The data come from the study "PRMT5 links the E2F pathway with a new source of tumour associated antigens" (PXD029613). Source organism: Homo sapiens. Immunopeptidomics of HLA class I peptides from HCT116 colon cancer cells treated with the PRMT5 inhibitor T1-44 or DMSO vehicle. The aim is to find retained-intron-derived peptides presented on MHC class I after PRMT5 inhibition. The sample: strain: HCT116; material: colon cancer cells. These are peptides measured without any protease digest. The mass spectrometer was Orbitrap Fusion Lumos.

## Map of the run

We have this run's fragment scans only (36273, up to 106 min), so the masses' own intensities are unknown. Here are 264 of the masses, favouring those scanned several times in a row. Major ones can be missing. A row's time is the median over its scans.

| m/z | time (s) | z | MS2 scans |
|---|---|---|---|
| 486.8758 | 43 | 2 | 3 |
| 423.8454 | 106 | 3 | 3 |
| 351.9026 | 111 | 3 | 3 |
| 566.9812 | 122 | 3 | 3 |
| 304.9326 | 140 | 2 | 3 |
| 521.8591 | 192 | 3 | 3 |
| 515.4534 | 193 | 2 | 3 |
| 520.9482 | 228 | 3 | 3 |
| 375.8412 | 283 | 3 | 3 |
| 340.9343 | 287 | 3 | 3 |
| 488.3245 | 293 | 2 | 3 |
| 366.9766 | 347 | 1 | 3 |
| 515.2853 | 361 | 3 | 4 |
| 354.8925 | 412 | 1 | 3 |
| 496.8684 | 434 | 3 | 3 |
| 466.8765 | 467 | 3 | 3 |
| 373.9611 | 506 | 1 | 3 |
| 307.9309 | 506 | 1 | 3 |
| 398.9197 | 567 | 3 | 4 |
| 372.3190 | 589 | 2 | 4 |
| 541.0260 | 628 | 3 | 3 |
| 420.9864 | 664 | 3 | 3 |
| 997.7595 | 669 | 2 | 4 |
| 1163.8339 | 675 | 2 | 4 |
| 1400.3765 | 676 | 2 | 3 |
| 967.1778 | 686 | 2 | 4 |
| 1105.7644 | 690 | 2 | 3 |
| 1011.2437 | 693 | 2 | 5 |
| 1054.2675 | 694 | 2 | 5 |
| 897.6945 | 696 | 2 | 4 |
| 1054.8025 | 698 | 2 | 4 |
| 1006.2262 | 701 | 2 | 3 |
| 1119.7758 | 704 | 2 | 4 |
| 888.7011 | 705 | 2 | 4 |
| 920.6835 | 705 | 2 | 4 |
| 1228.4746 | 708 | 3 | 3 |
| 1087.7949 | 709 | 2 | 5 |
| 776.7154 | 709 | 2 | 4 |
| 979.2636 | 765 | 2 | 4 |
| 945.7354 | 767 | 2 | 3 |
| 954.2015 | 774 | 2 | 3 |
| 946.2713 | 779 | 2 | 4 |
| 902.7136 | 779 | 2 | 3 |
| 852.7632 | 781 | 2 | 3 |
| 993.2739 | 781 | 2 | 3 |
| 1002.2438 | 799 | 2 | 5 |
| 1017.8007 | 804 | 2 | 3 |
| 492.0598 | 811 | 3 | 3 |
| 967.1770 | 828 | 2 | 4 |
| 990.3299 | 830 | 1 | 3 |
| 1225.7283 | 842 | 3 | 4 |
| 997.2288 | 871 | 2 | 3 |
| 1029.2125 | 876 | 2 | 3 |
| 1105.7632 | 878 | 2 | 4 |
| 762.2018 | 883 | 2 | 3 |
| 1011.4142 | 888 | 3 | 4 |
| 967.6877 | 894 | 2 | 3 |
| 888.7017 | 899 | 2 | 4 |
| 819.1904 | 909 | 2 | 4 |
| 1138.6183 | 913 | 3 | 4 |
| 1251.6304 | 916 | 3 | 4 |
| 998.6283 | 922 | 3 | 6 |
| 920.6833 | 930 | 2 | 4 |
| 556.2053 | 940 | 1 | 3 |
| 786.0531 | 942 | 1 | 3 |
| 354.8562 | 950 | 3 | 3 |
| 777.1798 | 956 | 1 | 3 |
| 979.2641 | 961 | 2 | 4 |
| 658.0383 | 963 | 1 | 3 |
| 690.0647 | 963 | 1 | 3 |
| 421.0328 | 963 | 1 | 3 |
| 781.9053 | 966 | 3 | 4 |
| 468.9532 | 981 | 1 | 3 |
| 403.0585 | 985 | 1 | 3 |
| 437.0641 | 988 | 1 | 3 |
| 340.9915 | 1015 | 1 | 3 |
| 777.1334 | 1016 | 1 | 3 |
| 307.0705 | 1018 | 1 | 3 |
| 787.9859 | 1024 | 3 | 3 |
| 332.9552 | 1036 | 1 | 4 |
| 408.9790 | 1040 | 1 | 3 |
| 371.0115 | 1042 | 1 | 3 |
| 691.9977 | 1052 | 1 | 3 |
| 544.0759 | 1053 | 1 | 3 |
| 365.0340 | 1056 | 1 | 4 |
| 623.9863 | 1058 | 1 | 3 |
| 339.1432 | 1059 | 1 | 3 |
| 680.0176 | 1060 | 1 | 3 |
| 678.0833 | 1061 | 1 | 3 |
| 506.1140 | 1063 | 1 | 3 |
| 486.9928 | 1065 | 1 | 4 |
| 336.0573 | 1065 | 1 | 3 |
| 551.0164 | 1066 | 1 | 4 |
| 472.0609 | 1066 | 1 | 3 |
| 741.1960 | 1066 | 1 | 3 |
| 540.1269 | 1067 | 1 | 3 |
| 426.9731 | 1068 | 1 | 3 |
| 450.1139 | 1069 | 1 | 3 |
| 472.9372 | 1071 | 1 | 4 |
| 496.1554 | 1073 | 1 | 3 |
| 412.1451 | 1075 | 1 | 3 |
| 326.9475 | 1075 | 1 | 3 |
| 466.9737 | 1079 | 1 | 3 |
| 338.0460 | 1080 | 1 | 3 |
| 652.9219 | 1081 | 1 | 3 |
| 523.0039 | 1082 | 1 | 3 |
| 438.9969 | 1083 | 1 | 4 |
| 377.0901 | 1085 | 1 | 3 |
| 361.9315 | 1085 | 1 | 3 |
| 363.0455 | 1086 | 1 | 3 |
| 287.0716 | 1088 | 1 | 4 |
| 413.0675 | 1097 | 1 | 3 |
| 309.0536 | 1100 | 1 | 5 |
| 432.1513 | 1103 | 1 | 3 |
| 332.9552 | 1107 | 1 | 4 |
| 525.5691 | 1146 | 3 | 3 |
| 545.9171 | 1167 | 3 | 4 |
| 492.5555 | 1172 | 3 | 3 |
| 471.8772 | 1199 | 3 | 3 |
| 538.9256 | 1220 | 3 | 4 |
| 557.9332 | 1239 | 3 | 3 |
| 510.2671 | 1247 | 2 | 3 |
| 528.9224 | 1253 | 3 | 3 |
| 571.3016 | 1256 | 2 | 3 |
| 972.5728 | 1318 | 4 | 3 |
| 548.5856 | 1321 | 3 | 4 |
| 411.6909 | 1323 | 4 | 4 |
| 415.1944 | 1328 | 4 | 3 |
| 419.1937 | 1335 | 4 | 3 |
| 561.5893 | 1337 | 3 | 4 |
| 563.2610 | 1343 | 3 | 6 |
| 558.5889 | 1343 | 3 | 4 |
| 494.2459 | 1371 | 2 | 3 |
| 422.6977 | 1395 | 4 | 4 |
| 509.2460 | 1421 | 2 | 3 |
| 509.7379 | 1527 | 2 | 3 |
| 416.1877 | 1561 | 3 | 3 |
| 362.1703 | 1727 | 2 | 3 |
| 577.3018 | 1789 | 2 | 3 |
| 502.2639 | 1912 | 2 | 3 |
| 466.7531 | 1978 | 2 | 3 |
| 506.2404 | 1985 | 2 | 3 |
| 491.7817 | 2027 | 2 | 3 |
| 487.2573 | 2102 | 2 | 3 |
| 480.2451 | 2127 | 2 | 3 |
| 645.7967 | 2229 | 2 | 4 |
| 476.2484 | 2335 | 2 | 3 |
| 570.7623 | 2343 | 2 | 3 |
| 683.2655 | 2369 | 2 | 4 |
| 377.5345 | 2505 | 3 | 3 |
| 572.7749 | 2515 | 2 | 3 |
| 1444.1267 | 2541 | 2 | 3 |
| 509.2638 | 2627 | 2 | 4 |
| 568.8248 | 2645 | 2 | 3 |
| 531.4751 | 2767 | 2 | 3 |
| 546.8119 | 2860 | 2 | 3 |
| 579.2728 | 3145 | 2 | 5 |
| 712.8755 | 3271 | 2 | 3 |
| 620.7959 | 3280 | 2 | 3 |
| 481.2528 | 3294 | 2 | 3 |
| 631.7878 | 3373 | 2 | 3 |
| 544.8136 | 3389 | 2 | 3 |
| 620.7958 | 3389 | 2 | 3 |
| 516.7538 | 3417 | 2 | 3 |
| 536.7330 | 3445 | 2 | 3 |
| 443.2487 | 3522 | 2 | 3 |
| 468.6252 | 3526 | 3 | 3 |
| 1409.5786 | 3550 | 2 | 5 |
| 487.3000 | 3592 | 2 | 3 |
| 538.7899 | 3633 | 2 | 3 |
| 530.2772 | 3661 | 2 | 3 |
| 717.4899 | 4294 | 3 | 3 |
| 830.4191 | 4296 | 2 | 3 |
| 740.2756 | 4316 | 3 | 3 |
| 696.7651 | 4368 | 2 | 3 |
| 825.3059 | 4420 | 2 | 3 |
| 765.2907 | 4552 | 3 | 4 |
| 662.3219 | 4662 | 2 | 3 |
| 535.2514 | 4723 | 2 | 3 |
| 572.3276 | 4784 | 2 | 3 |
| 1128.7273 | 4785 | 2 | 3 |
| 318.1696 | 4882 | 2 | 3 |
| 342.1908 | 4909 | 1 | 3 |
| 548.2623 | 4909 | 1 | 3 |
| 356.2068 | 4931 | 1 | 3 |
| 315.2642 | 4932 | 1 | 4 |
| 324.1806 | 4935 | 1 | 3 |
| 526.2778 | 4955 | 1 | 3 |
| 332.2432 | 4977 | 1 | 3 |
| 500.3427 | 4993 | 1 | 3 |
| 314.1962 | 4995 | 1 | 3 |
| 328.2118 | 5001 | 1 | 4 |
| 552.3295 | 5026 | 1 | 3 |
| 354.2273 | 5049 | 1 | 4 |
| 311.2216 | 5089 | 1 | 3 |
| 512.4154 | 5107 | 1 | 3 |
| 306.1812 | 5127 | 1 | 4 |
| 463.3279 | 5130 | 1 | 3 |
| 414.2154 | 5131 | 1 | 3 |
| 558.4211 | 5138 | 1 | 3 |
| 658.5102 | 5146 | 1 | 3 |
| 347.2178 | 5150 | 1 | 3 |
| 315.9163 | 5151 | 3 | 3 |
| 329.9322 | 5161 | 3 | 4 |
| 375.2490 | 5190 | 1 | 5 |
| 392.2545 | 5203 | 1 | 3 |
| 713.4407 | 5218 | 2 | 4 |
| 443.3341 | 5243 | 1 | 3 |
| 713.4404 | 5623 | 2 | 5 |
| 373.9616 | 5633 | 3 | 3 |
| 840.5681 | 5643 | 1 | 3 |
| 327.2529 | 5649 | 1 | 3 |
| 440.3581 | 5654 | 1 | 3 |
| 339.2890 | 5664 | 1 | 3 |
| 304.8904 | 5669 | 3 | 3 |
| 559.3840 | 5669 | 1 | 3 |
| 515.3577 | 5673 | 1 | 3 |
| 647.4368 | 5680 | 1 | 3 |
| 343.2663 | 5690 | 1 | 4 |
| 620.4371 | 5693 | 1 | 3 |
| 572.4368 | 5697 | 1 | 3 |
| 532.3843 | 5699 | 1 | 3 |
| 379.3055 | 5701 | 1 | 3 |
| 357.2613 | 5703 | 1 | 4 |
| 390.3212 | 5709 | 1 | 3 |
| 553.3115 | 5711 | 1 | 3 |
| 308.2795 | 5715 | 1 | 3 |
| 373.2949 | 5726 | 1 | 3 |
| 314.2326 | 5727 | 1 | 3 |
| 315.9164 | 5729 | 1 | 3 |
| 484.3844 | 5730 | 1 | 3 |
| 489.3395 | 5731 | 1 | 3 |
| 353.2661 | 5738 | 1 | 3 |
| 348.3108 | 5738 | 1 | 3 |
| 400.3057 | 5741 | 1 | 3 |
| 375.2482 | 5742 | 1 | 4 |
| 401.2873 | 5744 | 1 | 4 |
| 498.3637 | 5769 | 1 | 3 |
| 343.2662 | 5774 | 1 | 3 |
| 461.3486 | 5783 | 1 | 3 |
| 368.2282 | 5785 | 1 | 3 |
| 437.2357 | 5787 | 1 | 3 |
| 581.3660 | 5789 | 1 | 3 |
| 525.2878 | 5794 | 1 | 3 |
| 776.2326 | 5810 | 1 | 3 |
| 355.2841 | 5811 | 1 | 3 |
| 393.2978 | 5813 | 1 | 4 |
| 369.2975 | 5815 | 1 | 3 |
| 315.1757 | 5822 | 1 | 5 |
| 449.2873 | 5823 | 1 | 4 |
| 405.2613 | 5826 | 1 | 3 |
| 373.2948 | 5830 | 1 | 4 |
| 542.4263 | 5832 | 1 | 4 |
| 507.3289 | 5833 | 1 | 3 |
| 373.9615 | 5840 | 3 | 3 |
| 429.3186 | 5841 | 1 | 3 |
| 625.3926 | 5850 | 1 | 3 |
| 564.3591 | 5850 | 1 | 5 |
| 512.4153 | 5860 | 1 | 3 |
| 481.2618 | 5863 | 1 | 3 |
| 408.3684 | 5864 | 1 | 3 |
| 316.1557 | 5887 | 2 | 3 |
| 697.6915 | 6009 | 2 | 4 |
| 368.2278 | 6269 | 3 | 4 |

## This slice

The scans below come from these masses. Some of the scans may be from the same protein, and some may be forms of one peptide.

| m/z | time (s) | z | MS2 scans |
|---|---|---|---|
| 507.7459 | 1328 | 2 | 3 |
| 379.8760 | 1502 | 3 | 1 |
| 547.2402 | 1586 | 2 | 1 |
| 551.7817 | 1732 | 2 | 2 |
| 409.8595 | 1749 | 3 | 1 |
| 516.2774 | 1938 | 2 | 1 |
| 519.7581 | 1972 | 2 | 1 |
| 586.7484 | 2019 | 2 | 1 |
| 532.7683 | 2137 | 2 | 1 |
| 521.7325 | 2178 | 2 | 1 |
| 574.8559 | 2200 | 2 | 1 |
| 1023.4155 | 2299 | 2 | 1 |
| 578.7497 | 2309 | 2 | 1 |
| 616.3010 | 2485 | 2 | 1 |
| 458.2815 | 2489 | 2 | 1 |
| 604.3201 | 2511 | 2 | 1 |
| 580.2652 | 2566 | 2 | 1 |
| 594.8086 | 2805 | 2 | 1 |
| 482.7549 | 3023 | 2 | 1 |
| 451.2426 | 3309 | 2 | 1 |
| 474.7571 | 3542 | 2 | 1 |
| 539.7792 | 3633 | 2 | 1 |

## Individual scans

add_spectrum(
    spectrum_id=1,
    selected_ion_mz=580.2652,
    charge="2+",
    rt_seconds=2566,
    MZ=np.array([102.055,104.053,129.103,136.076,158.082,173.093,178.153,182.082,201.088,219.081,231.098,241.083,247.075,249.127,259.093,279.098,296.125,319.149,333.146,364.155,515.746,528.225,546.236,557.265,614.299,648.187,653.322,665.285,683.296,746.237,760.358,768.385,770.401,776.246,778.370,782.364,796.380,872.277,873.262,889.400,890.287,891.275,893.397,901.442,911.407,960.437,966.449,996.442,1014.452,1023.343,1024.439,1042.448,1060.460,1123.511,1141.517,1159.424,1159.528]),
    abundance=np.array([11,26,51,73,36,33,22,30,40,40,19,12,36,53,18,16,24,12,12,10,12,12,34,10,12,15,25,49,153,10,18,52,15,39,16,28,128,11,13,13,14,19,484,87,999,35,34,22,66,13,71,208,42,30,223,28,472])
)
Candidate: EEMRHIDMV - 0.99
From: Hexokinase-2 (HK2, P52789)
Peaks accounted for: b7+ (911.407); b7-H2O+ (893.397); prec+ (1159.528); b8+ (1042.448); b5+ (683.296); b6+ (796.380); y7+ (901.442); b8-H2O+ (1024.439); a8+ (1014.452); y2+ (249.127); a6+ (768.385); b5-H2O+ (665.285); DM-CO internal (219.081); DM internal (247.075); b4+ (546.236); Imm-M (104.053); a2+ (231.098); b2+ (259.093); b6-H2O+ (778.370); y6+ (770.401); y8++ (515.746); y5+ (614.299); b4-H2O+ (528.225); b2-H2O+ (241.083); b5-H2O++ (333.146); a1+ (102.055); y3+ (364.155)

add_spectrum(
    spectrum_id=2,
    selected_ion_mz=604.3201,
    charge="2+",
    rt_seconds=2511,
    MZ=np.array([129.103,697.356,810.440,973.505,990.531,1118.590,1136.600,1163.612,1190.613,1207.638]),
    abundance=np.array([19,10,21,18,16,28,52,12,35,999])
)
Candidate: RRNTWLYQA - 0.90
From: C-terminal-binding protein 2 (CTBP2, P56545)
Peaks accounted for: prec+ (1207.638); b8+ (1118.590); b6-NH3+ (810.440); b7-NH3+ (973.505); b7+ (990.531); b5-NH3+ (697.356)

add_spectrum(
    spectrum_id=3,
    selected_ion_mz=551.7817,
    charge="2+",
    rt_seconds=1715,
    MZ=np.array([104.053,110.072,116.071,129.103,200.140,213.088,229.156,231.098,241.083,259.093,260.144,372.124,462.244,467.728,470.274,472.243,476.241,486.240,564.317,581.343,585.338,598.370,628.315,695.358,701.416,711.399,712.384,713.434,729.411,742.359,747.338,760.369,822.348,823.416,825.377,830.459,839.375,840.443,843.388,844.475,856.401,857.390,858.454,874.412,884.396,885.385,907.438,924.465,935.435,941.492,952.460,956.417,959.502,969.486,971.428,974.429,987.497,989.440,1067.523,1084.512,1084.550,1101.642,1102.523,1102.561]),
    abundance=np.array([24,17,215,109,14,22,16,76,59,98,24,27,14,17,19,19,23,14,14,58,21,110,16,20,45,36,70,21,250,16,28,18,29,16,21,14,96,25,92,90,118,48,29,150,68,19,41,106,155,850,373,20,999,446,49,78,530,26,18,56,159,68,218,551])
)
Candidate: EEMKKNNIP - 0.99
From: eIF5-mimic protein 2 (BZW1, Q7L1Q6)
Peaks accounted for: a8+ (959.502); prec+ (1102.561); b8+ (987.497); b8-H2O+ (969.486); y1+ (116.071); b7+ (874.412); b7-H2O+ (856.401); b2+ (259.093); y7+ (844.475); a2+ (231.098); b2-H2O+ (241.083); b7-NH3+ (857.390); b3-H2O+ (372.124); Imm-M (104.053); y5+ (585.338); y6+ (713.434); KNNI internal (470.274); b6+ (760.369); b5-H2O+ (628.315); b6-H2O+ (742.359); y2+ (229.156)
Probable co-eluting peptide: KMTEEQHSL (2+), giving b2+ (260.144); b6+ (747.338); y7+ (843.388); b7+ (884.396); b8+ (971.428); y8+ (974.429)

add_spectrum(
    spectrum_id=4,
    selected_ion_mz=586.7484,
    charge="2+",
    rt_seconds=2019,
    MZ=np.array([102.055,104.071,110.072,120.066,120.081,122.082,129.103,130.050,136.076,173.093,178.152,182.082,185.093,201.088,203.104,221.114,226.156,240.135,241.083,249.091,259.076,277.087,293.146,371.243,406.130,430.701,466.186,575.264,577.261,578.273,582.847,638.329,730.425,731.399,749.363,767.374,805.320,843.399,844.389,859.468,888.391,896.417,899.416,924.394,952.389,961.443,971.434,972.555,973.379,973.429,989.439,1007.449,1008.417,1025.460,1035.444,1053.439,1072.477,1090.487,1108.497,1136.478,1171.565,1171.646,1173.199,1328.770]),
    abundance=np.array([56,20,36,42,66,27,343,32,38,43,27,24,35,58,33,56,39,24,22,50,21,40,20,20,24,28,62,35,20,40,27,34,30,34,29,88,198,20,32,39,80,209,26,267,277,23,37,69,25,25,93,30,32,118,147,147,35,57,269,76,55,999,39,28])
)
Candidate: M[Oxidation]EEERNFTT - 0.99
From: Heat shock 70 kDa protein 4 (HSPA4, P34932)
Peaks accounted for: b7+ (952.389); a7+ (924.394); y7+ (896.417); b6+ (805.320); b8+ (1053.439); y8+ (1025.460); b8-CH4SO+ (989.439); y6+ (767.374); b7-CH4SO+ (888.391); Imm-F (120.081); y1-H2O+ (102.055); y2+ (221.114); a2+ (249.091); y1+ (120.066); b2+ (277.087); y5+ (638.329); y2-H2O+ (203.104); y8-H2O+ (1007.449); y6-H2O+ (749.363); b3+ (406.130); b2-H2O+ (259.076)

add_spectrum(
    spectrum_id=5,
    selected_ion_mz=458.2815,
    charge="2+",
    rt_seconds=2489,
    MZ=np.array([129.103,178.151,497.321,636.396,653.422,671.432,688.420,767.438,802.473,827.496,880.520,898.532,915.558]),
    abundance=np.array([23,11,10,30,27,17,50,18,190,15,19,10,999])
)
Candidate: ARGVIRML - 0.90
From: Glycerol-3-phosphate acyltransferase 1, mitochondrial (GPAM, Q9HCL2)
Peaks accounted for: prec+ (915.558); y6+ (688.420); b6-NH3+ (636.396); b6+ (653.422); b7-NH3+ (767.438); y7-NH3+ (827.496); b5+ (497.321)

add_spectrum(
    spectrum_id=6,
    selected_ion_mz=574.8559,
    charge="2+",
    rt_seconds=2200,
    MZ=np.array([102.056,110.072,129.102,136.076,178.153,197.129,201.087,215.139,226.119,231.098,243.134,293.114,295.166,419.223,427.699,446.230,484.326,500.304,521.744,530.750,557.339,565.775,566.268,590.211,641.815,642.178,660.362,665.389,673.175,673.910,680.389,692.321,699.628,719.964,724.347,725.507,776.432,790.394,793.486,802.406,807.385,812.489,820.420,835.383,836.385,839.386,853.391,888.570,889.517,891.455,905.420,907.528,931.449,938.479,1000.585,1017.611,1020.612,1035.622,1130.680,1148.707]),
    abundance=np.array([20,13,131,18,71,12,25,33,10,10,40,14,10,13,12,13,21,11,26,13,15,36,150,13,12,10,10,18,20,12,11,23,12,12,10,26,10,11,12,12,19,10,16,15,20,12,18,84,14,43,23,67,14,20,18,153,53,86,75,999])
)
Candidate: KLNKKLYEL - 0.99
From: Calpain-1 catalytic subunit (CAPN1, P07384)
Peaks accounted for: prec+ (1148.707); b8+ (1017.611); b7+ (888.570); y7+ (907.528); y8+ (1020.612); y2-H2O+ (243.134); b6+ (725.507); b4+ (484.326); Imm-E (102.056); Imm-Y (136.076); b8-NH3+ (1000.585); y5+ (665.389); y7-H2O+ (889.517); y6+ (793.486); b8-H2O++ (500.304)
Probable co-eluting peptide: EEAKRWMEA (2+), giving y5+ (692.321); y6+ (820.420); y7+ (891.455); b7+ (931.449)

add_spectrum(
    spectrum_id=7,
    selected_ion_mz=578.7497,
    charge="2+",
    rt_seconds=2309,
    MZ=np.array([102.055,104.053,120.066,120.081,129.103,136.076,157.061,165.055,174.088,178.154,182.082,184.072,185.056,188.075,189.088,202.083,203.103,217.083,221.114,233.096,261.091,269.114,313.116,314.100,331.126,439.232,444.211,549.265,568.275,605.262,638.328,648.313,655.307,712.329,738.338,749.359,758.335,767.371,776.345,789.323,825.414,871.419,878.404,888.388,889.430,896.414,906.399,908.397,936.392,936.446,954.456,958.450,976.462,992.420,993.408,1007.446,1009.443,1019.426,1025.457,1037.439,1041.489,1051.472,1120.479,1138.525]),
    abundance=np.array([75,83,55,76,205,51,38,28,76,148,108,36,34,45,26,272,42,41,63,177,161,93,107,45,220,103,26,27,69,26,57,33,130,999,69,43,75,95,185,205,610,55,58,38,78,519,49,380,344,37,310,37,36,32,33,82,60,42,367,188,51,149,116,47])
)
Compared with scan 4, the neutral mass is about 16.00 Da lighter. Shared peaks include that scan's y1+, y2+, y5+, y6+, y7+ and y8+. Shifted by that mass: that scan's b2+ to 261.091, b6+ to 789.323, b7+ to 936.392, b8+ to 1037.439.
Candidate: MEEERNFTT - 0.99
From: Heat shock 70 kDa protein 4 (HSPA4, P34932)
Peaks accounted for: y7+ (896.414); a7+ (908.397); y8+ (1025.457); b7+ (936.392); b6+ (789.323); b8+ (1037.439); a2+ (233.096); b2+ (261.091); y6+ (767.371); Imm-M (104.053); y8-H2O+ (1007.446); Imm-F (120.081); y1-H2O+ (102.055); y2+ (221.114); a8+ (1009.443); y7-H2O+ (878.404); y5+ (638.328); y1+ (120.066); y6-H2O+ (749.359); y2-H2O+ (203.103); b8-H2O+ (1019.426)
Probable co-eluting peptide: NSELGSETRY (2+), giving y1+ (182.082); b2+ (202.083); b3+ (331.126); y3+ (439.232); b4+ (444.211); y4+ (568.275); y5+ (655.307); y6+ (712.329); y7+ (825.414); y8+ (954.456); y9+ (1041.489)

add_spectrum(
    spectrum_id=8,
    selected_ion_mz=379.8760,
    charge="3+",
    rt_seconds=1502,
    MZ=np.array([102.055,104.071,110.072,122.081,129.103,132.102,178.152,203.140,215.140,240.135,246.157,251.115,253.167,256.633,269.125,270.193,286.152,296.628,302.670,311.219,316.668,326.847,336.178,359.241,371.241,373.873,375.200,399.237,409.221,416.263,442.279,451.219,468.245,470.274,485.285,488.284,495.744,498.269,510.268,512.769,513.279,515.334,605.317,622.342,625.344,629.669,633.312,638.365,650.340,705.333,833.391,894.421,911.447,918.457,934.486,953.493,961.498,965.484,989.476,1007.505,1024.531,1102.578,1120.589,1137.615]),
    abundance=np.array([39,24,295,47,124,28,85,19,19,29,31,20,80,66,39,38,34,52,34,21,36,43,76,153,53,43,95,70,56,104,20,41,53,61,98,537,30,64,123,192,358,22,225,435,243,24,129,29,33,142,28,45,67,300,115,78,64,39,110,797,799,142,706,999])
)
Candidate: IRENHERAL - 0.99
From: Mannosyl-oligosaccharide 1,2-alpha-mannosidase IA (MAN1A1, P33908)
Peaks accounted for: prec+ (1137.615); y8+ (1024.531); y8-NH3+ (1007.505); y4+ (488.284); a5+ (622.342); b4+ (513.279); b7-NH3+ (918.457); Imm-H (110.072); y5+ (625.344); y8++ (512.769); y3+ (359.241); b5-NH3+ (633.312); a4+ (485.285); b2-NH3+ (253.167); b3+ (399.237); y4-H2O+ (470.274); b7++ (468.245); a3+ (371.241); prec-H2O+++ (373.873); Imm-E (102.055); b2+ (270.193); b5-H2O++ (316.668); RE internal (286.152); b5+ (650.340); y1+ (132.102); y2+ (203.140)

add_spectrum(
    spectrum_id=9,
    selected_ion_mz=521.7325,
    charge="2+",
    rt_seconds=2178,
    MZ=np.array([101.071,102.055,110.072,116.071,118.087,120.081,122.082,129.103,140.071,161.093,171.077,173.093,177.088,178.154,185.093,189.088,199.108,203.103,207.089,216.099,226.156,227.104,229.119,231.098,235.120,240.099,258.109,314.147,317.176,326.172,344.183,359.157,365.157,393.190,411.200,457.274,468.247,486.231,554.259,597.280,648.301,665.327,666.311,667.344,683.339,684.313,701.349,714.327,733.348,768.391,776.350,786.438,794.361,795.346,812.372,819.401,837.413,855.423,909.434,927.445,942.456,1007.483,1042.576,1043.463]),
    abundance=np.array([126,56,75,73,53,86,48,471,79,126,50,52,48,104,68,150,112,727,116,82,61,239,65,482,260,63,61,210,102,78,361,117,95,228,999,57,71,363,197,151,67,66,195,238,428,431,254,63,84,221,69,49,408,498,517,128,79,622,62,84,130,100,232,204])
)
Candidate: TEQSWPHSA - 0.99
From: Serine/threonine-protein kinase LMTK2 (LMTK2, Q8IWU2)
Peaks accounted for: y4+ (411.200); a2+ (203.103); y7+ (812.372); y7-NH3+ (795.346); b2+ (231.098); y6+ (684.313); y7-H2O+ (794.361); PH internal (235.120); y4-H2O+ (393.190); y3+ (314.147); y5+ (597.280); Imm-Q (101.071); b3+ (359.157); QS internal (216.099); Imm-H (110.072); EQ-H2O internal (240.099); EQ internal (258.109); Imm-E (102.055); y2+ (177.088)

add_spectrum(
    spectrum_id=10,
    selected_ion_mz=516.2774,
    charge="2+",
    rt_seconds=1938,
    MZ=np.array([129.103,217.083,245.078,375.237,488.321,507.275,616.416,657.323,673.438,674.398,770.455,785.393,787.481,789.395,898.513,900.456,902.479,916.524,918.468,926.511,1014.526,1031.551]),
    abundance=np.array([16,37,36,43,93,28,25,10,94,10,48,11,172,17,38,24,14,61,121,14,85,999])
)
Candidate: DENGKISRL - 0.99
From: Ubiquitin-ribosomal protein eS31 fusion protein (RPS27A, P62979)
Peaks accounted for: prec+ (1031.551); y7+ (787.481); y6+ (673.438); y4+ (488.321); y8+ (916.524); y7-NH3+ (770.455); y3+ (375.237); y8-H2O+ (898.513); a2+ (217.083); b2+ (245.078); prec-H2O++ (507.275); y5+ (616.416); b8+ (900.456); b6+ (657.323)

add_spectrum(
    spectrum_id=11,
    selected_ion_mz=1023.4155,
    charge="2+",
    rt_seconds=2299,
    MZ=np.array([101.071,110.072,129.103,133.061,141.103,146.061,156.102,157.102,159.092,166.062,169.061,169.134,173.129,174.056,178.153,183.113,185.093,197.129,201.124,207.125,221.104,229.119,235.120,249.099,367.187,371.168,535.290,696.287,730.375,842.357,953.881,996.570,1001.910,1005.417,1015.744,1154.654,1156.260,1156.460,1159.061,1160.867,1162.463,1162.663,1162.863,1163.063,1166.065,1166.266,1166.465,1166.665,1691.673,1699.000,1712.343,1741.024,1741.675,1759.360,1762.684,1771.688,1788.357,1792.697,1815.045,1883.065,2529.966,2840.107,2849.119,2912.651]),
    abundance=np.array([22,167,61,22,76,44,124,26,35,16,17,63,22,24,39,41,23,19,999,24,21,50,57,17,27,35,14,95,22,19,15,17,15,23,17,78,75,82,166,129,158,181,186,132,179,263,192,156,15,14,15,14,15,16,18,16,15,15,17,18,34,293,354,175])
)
Candidate: unassigned

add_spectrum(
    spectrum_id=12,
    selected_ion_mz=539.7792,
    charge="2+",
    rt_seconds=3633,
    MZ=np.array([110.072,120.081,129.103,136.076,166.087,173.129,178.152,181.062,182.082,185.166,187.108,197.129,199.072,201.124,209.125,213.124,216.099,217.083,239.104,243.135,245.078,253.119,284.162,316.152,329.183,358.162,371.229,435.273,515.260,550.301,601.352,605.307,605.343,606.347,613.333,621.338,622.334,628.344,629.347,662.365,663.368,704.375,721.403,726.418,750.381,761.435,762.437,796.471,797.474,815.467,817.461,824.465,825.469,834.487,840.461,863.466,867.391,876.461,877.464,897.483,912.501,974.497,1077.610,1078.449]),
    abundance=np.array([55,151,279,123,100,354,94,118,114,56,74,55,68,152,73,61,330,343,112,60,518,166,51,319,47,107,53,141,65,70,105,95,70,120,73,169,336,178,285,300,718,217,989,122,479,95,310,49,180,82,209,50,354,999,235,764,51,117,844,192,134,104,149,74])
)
Candidate: DEIVRINGY - 0.99
From: Harmonin (USH1C, Q9Y6N9)
Peaks accounted for: y7+ (834.487); y6+ (721.403); b2+ (245.078); a2+ (217.083); y5+ (622.334); b7+ (840.461); y6-NH3+ (704.375); y7-NH3+ (817.461); b8+ (897.483); Imm-Y (136.076); b6+ (726.418); y1+ (182.082); y2+ (239.104); b3+ (358.162); y5-NH3+ (605.307); b5+ (613.333)
Probable co-eluting peptide: SLDVGGPLRY (2+), giving b2+ (201.124); b3+ (316.152); y5+ (605.343); y6+ (662.365); y7+ (761.435); y8+ (876.461)

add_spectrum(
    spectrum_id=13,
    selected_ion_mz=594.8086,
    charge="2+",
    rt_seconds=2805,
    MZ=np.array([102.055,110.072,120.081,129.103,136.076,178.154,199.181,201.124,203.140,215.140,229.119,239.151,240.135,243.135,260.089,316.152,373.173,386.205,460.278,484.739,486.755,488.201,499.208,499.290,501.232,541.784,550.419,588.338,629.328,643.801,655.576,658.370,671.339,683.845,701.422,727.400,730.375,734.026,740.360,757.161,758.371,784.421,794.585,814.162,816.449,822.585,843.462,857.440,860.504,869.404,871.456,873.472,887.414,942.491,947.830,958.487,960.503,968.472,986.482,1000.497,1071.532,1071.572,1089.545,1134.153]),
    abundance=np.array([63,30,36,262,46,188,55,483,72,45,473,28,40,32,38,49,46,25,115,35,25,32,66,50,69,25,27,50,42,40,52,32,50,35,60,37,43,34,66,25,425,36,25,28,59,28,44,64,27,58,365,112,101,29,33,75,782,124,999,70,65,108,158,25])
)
Candidate: VESGDLQKEIA - 0.99
From: Fanconi anemia group I protein (FANCI, Q9NVI1)
Peaks accounted for: b9+ (986.482); y9+ (960.503); a2+ (201.124); b2+ (229.119); y10+ (1089.545); b9-H2O+ (968.472); y4+ (460.278); y8+ (873.472); a9+ (958.487); y2+ (203.140); y10-H2O+ (1071.532); b8+ (857.440); Imm-E (102.055); y6+ (701.422); y7+ (816.449); LQKE internal (499.290); y5+ (588.338); b3+ (316.152); b4+ (373.173); EI-CO internal (215.140); SGD internal (260.089); b9-H2O++ (484.739); EI internal (243.135); b5+ (488.201); y9-H2O+ (942.491); QKE internal (386.205)

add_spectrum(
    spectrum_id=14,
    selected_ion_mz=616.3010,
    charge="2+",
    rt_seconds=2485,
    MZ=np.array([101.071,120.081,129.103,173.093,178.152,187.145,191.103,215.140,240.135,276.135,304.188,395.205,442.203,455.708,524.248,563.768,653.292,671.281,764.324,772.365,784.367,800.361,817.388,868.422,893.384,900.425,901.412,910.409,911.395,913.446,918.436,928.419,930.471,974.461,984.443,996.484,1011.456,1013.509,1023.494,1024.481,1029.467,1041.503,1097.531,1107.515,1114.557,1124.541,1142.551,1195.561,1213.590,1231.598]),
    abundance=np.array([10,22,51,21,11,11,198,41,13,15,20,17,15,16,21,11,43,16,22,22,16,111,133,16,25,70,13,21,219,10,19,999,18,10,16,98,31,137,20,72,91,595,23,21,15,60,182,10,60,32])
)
Candidate: KEHEEFQITA - 0.99
From: Triple functional domain protein (TRIO, O75962)
Peaks accounted for: b7+ (928.419); b8+ (1041.503); b7-NH3+ (911.395); y2+ (191.103); b9+ (1142.551); a8+ (1013.509); b6+ (800.361); b8-NH3+ (1024.481); a7+ (900.425); b9-H2O+ (1124.541); b5+ (653.292); IT internal (215.140); prec+ (1231.598); Imm-F (120.081); a6+ (772.365); b4+ (524.248); y2-H2O+ (173.093); b7-H2O+ (910.409); y3+ (304.188); b8-H2O+ (1023.494); b3+ (395.205); b7-H2O++ (455.708); FQ internal (276.135); a9+ (1114.557); b2-H2O+ (240.135); IT-CO internal (187.145); Imm-Q (101.071); y8+ (974.461)

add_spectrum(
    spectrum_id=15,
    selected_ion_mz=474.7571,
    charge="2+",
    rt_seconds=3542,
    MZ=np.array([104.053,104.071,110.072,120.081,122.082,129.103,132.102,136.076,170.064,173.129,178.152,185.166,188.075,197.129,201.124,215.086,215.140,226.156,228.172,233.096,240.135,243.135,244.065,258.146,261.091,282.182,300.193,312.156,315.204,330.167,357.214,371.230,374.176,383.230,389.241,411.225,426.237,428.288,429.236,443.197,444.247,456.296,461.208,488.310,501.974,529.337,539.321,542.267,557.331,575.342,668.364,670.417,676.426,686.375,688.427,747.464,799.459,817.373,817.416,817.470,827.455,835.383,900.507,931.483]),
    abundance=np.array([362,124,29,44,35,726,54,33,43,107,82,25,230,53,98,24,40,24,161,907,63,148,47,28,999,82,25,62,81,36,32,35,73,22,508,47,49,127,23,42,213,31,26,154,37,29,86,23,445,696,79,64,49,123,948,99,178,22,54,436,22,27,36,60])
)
Candidate: MEISVKEL - 0.99
From: Calpain-1 catalytic subunit (CAPN1, P07384)
Peaks accounted for: b2+ (261.091); y6+ (688.427); a2+ (233.096); y5+ (575.342); y3+ (389.241); y5-H2O+ (557.331); y7+ (817.470); Imm-M (104.053); SVKE internal (444.247); y7-H2O+ (799.459); VK internal (228.172); y4+ (488.310); y2-H2O+ (243.135); ISVK internal (428.288); IS-CO internal (173.129); IS internal (201.124); ISV-H2O internal (282.182); SVK internal (315.204); b3+ (374.176); y6-H2O+ (670.417); KE-H2O internal (240.135); EIS-H2O internal (312.156); b7+ (817.416); y1+ (132.102); b4-H2O+ (443.197); EIS internal (330.167); y3-H2O+ (371.230); VKE internal (357.214); KE internal (258.146); b4+ (461.208); ISV internal (300.193); EISV internal (429.236); b5-H2O+ (542.267)

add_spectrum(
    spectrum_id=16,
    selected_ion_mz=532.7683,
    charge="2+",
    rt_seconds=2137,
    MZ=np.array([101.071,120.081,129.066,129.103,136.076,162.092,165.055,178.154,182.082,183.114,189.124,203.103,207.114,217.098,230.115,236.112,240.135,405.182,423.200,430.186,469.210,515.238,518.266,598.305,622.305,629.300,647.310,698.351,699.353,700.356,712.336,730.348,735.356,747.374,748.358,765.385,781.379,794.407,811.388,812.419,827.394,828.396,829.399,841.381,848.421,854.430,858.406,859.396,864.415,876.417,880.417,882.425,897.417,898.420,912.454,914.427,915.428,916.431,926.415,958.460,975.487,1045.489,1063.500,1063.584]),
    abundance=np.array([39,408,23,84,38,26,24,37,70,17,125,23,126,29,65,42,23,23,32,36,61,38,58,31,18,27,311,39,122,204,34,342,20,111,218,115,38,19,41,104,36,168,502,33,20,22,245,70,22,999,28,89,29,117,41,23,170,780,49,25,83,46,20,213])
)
Candidate: KEM[Oxidation]LETQVA - 0.99
From: Centromere protein F (CENPF, P49454)
Peaks accounted for: b7+ (876.417); b6-H2O+ (730.348); b5+ (647.310); b7-H2O+ (858.406); b6+ (748.358); y2+ (189.124); b7-CH4SO+ (812.419); b8+ (975.487); b7-NH3+ (859.396); b4+ (518.266); Imm-Q (101.071); b5-H2O+ (629.300); b8-NH3+ (958.460); b3+ (405.182); b2-H2O+ (240.135); a7+ (848.421)

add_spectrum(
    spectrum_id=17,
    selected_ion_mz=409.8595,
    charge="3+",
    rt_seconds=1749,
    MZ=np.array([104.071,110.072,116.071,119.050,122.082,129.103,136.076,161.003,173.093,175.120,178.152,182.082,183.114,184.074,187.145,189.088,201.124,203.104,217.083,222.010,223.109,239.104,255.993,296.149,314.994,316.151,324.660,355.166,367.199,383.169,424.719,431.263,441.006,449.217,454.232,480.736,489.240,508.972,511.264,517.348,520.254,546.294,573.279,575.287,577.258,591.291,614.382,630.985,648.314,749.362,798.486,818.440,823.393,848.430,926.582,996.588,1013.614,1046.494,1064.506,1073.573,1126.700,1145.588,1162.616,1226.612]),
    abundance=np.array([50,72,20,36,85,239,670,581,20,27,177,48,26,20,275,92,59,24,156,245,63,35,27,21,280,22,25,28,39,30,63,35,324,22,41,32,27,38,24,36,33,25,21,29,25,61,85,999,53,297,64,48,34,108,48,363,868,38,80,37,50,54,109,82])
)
Candidate: YSEVTGHSKGY - 0.99
From: Ribonucleoprotein PTB-binding 2 (RAVER2, Q9HCJ3)
Peaks accounted for: Imm-Y (136.076); y7+ (749.362); y8+ (848.430); y10+ (1064.506); Imm-H (110.072); y8++ (424.719); a2+ (223.109); y5+ (591.291); y6+ (648.314); y1+ (182.082); y4+ (454.232); y3+ (367.199); b10+ (1046.494); y2+ (239.104); TGHS internal (383.169); y9++ (489.240); y6++ (324.660); SEV internal (316.151); y5++ (296.149); y5-H2O+ (573.279)

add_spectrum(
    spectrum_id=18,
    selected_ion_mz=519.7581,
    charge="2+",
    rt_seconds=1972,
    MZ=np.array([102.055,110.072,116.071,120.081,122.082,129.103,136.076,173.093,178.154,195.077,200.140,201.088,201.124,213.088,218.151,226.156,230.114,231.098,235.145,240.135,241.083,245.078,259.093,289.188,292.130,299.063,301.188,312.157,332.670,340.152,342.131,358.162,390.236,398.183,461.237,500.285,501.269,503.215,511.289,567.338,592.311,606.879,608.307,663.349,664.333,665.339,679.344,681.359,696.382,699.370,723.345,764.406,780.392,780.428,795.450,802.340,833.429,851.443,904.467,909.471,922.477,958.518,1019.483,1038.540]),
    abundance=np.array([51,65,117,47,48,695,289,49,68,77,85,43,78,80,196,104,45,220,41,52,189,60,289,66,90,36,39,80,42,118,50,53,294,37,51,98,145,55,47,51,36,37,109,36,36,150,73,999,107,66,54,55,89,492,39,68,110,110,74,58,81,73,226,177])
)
Candidate: EEVYQTAKA - 0.99
From: Short-chain dehydrogenase/reductase 3 (DHRS3, O75911)
Peaks accounted for: y6+ (681.359); y7+ (780.428); y4+ (390.236); b2+ (259.093); Imm-Y (136.076); a2+ (231.098); y2+ (218.151); b2-H2O+ (241.083); y5-NH3+ (501.269); b3-H2O+ (340.152); y5-H2O+ (500.285); YQ internal (292.130); y2-H2O+ (200.140); y2-NH3+ (201.124); y3+ (289.188); y8+ (909.471); b4-H2O+ (503.215); b3+ (358.162); a1+ (102.055); TA internal (173.093); QT internal (230.114); y6-NH3++ (332.670); TAK internal (301.188); y6-NH3+ (664.333); y6-H2O+ (663.349)

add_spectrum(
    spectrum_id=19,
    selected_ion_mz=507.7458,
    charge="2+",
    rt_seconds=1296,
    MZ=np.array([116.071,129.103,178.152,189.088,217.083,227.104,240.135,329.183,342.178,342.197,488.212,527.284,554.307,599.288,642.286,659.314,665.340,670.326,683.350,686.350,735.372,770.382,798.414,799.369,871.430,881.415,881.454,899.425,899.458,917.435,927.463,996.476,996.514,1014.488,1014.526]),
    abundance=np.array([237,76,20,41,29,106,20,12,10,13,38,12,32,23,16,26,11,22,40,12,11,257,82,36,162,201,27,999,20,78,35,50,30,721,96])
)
Candidate: SEDRPGKEP - 0.99
From: ETS translocation variant 3 (ETV3, P41162)
Peaks accounted for: b8+ (899.425); prec+ (1014.488); b7+ (770.382); y1+ (116.071); b8-H2O+ (881.415); a8+ (871.430); y2-H2O+ (227.104); y7+ (798.414); a2+ (189.088); b4+ (488.212); y8+ (927.463); b2+ (217.083); b6+ (642.286); y6++ (342.197); y5+ (527.284)

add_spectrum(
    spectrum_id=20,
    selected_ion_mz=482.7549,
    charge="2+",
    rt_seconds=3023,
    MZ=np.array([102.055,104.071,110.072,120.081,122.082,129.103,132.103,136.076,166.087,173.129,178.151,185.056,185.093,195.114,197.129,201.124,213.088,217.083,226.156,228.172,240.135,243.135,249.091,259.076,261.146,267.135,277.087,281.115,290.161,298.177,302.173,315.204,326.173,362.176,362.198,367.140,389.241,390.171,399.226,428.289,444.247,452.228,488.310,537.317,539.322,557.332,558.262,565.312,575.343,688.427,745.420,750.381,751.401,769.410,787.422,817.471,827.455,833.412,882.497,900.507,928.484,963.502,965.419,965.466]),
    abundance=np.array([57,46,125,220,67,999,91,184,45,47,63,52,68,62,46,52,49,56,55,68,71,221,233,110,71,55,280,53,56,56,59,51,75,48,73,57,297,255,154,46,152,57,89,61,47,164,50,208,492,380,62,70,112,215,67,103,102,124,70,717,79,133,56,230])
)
Compared with scan 15, the neutral mass is about 16.00 Da heavier. The peaks in common include that scan's y1+, y3+, y4+, y5+, y6+ and y7+. Shifted by that mass: scan 15's b2+ to 277.087, b3+ to 390.171, b7+ to 833.412.
Candidate: M[Oxidation]EISVKEL - 0.99
From: Calpain-1 catalytic subunit (CAPN1, P07384)
Peaks accounted for: y5+ (575.343); y6+ (688.427); y3+ (389.241); b2+ (277.087); b3+ (390.171); a2+ (249.091); y2-H2O+ (243.135); b7-CH4SO+ (769.410); y5-H2O+ (557.332); SVKE internal (444.247); b7+ (833.412); b2-H2O+ (259.076); y7+ (817.471); y1+ (132.103); y4+ (488.310); b3-CH4SO+ (326.173); y2+ (261.146); Imm-E (102.055); SVK internal (315.204); b5-H2O+ (558.262); b2-CH4SO+ (213.088); a3+ (362.176); ISVK internal (428.289)

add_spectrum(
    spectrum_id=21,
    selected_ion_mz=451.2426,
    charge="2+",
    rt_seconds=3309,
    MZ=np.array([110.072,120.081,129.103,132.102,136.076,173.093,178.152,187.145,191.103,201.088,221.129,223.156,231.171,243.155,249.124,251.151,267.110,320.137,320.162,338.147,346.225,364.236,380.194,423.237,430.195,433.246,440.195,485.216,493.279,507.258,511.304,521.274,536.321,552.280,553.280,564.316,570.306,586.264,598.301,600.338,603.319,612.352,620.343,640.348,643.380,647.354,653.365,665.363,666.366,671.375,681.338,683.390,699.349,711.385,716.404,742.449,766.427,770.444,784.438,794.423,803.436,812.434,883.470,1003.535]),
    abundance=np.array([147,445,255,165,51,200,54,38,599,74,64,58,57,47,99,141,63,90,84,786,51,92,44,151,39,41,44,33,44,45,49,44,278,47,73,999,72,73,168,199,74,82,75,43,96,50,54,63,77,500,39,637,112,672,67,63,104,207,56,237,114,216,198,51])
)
Candidate: AEHILFTA - 0.99
From: Glycerol-3-phosphate acyltransferase 1, mitochondrial (GPAM, Q9HCL2)
Peaks accounted for: b5+ (564.316); b3+ (338.147); b6+ (711.385); y6-H2O+ (683.390); y2+ (191.103); Imm-F (120.081); a5+ (536.321); b7-H2O+ (794.423); b7+ (812.434); a2+ (173.093); Imm-H (110.072); HI internal (251.151); FT internal (249.124); HIL internal (364.236); b3-H2O+ (320.137); y3-H2O+ (320.162); b2+ (201.088); FT-CO internal (221.129); EH internal (267.110); HI-CO internal (223.156); a7+ (784.438); HILF internal (511.304); EHI internal (380.194); EHIL internal (493.279); y4-H2O+ (433.246)

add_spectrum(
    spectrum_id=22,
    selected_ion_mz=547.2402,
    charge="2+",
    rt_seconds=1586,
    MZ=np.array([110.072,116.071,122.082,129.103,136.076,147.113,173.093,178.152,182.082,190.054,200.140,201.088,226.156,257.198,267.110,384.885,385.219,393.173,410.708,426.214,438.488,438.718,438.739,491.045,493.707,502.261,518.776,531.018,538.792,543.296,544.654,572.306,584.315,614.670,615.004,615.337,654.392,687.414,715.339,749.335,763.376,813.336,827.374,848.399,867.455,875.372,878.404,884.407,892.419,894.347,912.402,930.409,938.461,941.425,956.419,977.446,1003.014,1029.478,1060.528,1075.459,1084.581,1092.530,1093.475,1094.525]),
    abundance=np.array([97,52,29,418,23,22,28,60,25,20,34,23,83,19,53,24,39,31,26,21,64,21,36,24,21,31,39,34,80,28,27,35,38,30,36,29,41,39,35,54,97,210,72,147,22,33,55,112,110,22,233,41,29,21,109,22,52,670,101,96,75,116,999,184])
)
Candidate: HEM[Oxidation]RNEVY - 0.90
From: Cysteine protease ATG4C (ATG4C, Q96DT6)
Peaks accounted for: prec+ (1093.475); b7+ (912.402); b6+ (813.336); b7-CH4SO+ (848.399); a7+ (884.407); y7-CH4SO+ (892.419); y7+ (956.419); Imm-H (110.072); y6-CH4SO+ (763.376); y6+ (827.374); b6-CH4SO+ (749.335); b2+ (267.110); y1+ (182.082); Imm-Y (136.076)

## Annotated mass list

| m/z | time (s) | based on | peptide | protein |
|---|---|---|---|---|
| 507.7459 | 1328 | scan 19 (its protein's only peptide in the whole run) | SEDRPGKEP | ETV3 (rests on one peptide) |
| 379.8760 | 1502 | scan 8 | IRENHERAL | MAN1A1 |
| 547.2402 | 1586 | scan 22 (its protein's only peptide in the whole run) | HEM[Oxidation]RNEVY | ATG4C (rests on one peptide) |
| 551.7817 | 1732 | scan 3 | EEMKKNNIP | BZW1 |
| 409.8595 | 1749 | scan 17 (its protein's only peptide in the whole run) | YSEVTGHSKGY | RAVER2 (rests on one peptide) |
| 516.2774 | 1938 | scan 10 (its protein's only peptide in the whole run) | DENGKISRL | RPS27A (rests on one peptide) |
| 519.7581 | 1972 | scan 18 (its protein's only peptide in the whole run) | EEVYQTAKA | DHRS3 (rests on one peptide) |
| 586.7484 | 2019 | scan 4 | M[Oxidation]EEERNFTT | HSPA4 |
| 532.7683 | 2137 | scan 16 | KEM[Oxidation]LETQVA | CENPF |
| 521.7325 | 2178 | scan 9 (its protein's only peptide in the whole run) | TEQSWPHSA | LMTK2 (rests on one peptide) |
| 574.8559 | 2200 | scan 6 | KLNKKLYEL | CAPN1 |
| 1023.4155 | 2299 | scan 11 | unknown | - |
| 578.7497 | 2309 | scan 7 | MEEERNFTT | HSPA4 |
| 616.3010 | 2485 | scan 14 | KEHEEFQITA | TRIO |
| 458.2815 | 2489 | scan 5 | ARGVIRML | GPAM |
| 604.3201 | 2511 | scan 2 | RRNTWLYQA | CTBP2 |
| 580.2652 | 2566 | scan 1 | EEMRHIDMV | HK2 |
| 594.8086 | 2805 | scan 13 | VESGDLQKEIA | FANCI |
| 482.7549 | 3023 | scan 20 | M[Oxidation]EISVKEL | CAPN1 |
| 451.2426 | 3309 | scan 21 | AEHILFTA | GPAM |
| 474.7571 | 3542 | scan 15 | MEISVKEL | CAPN1 |
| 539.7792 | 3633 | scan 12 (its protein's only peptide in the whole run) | DEIVRINGY | USH1C (rests on one peptide) |

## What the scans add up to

- Scans 5 and 21: 2 peptides of Glycerol-3-phosphate acyltransferase 1, mitochondrial (GPAM, Q9HCL2). These scans cover residues 382-389 and 469-476 of its 828 residues.
- Scans 6, 15 and 20: 2 peptides of Calpain-1 catalytic subunit (CAPN1, P07384). These scans cover residues 559-566 and 650-658 of its 714 residues.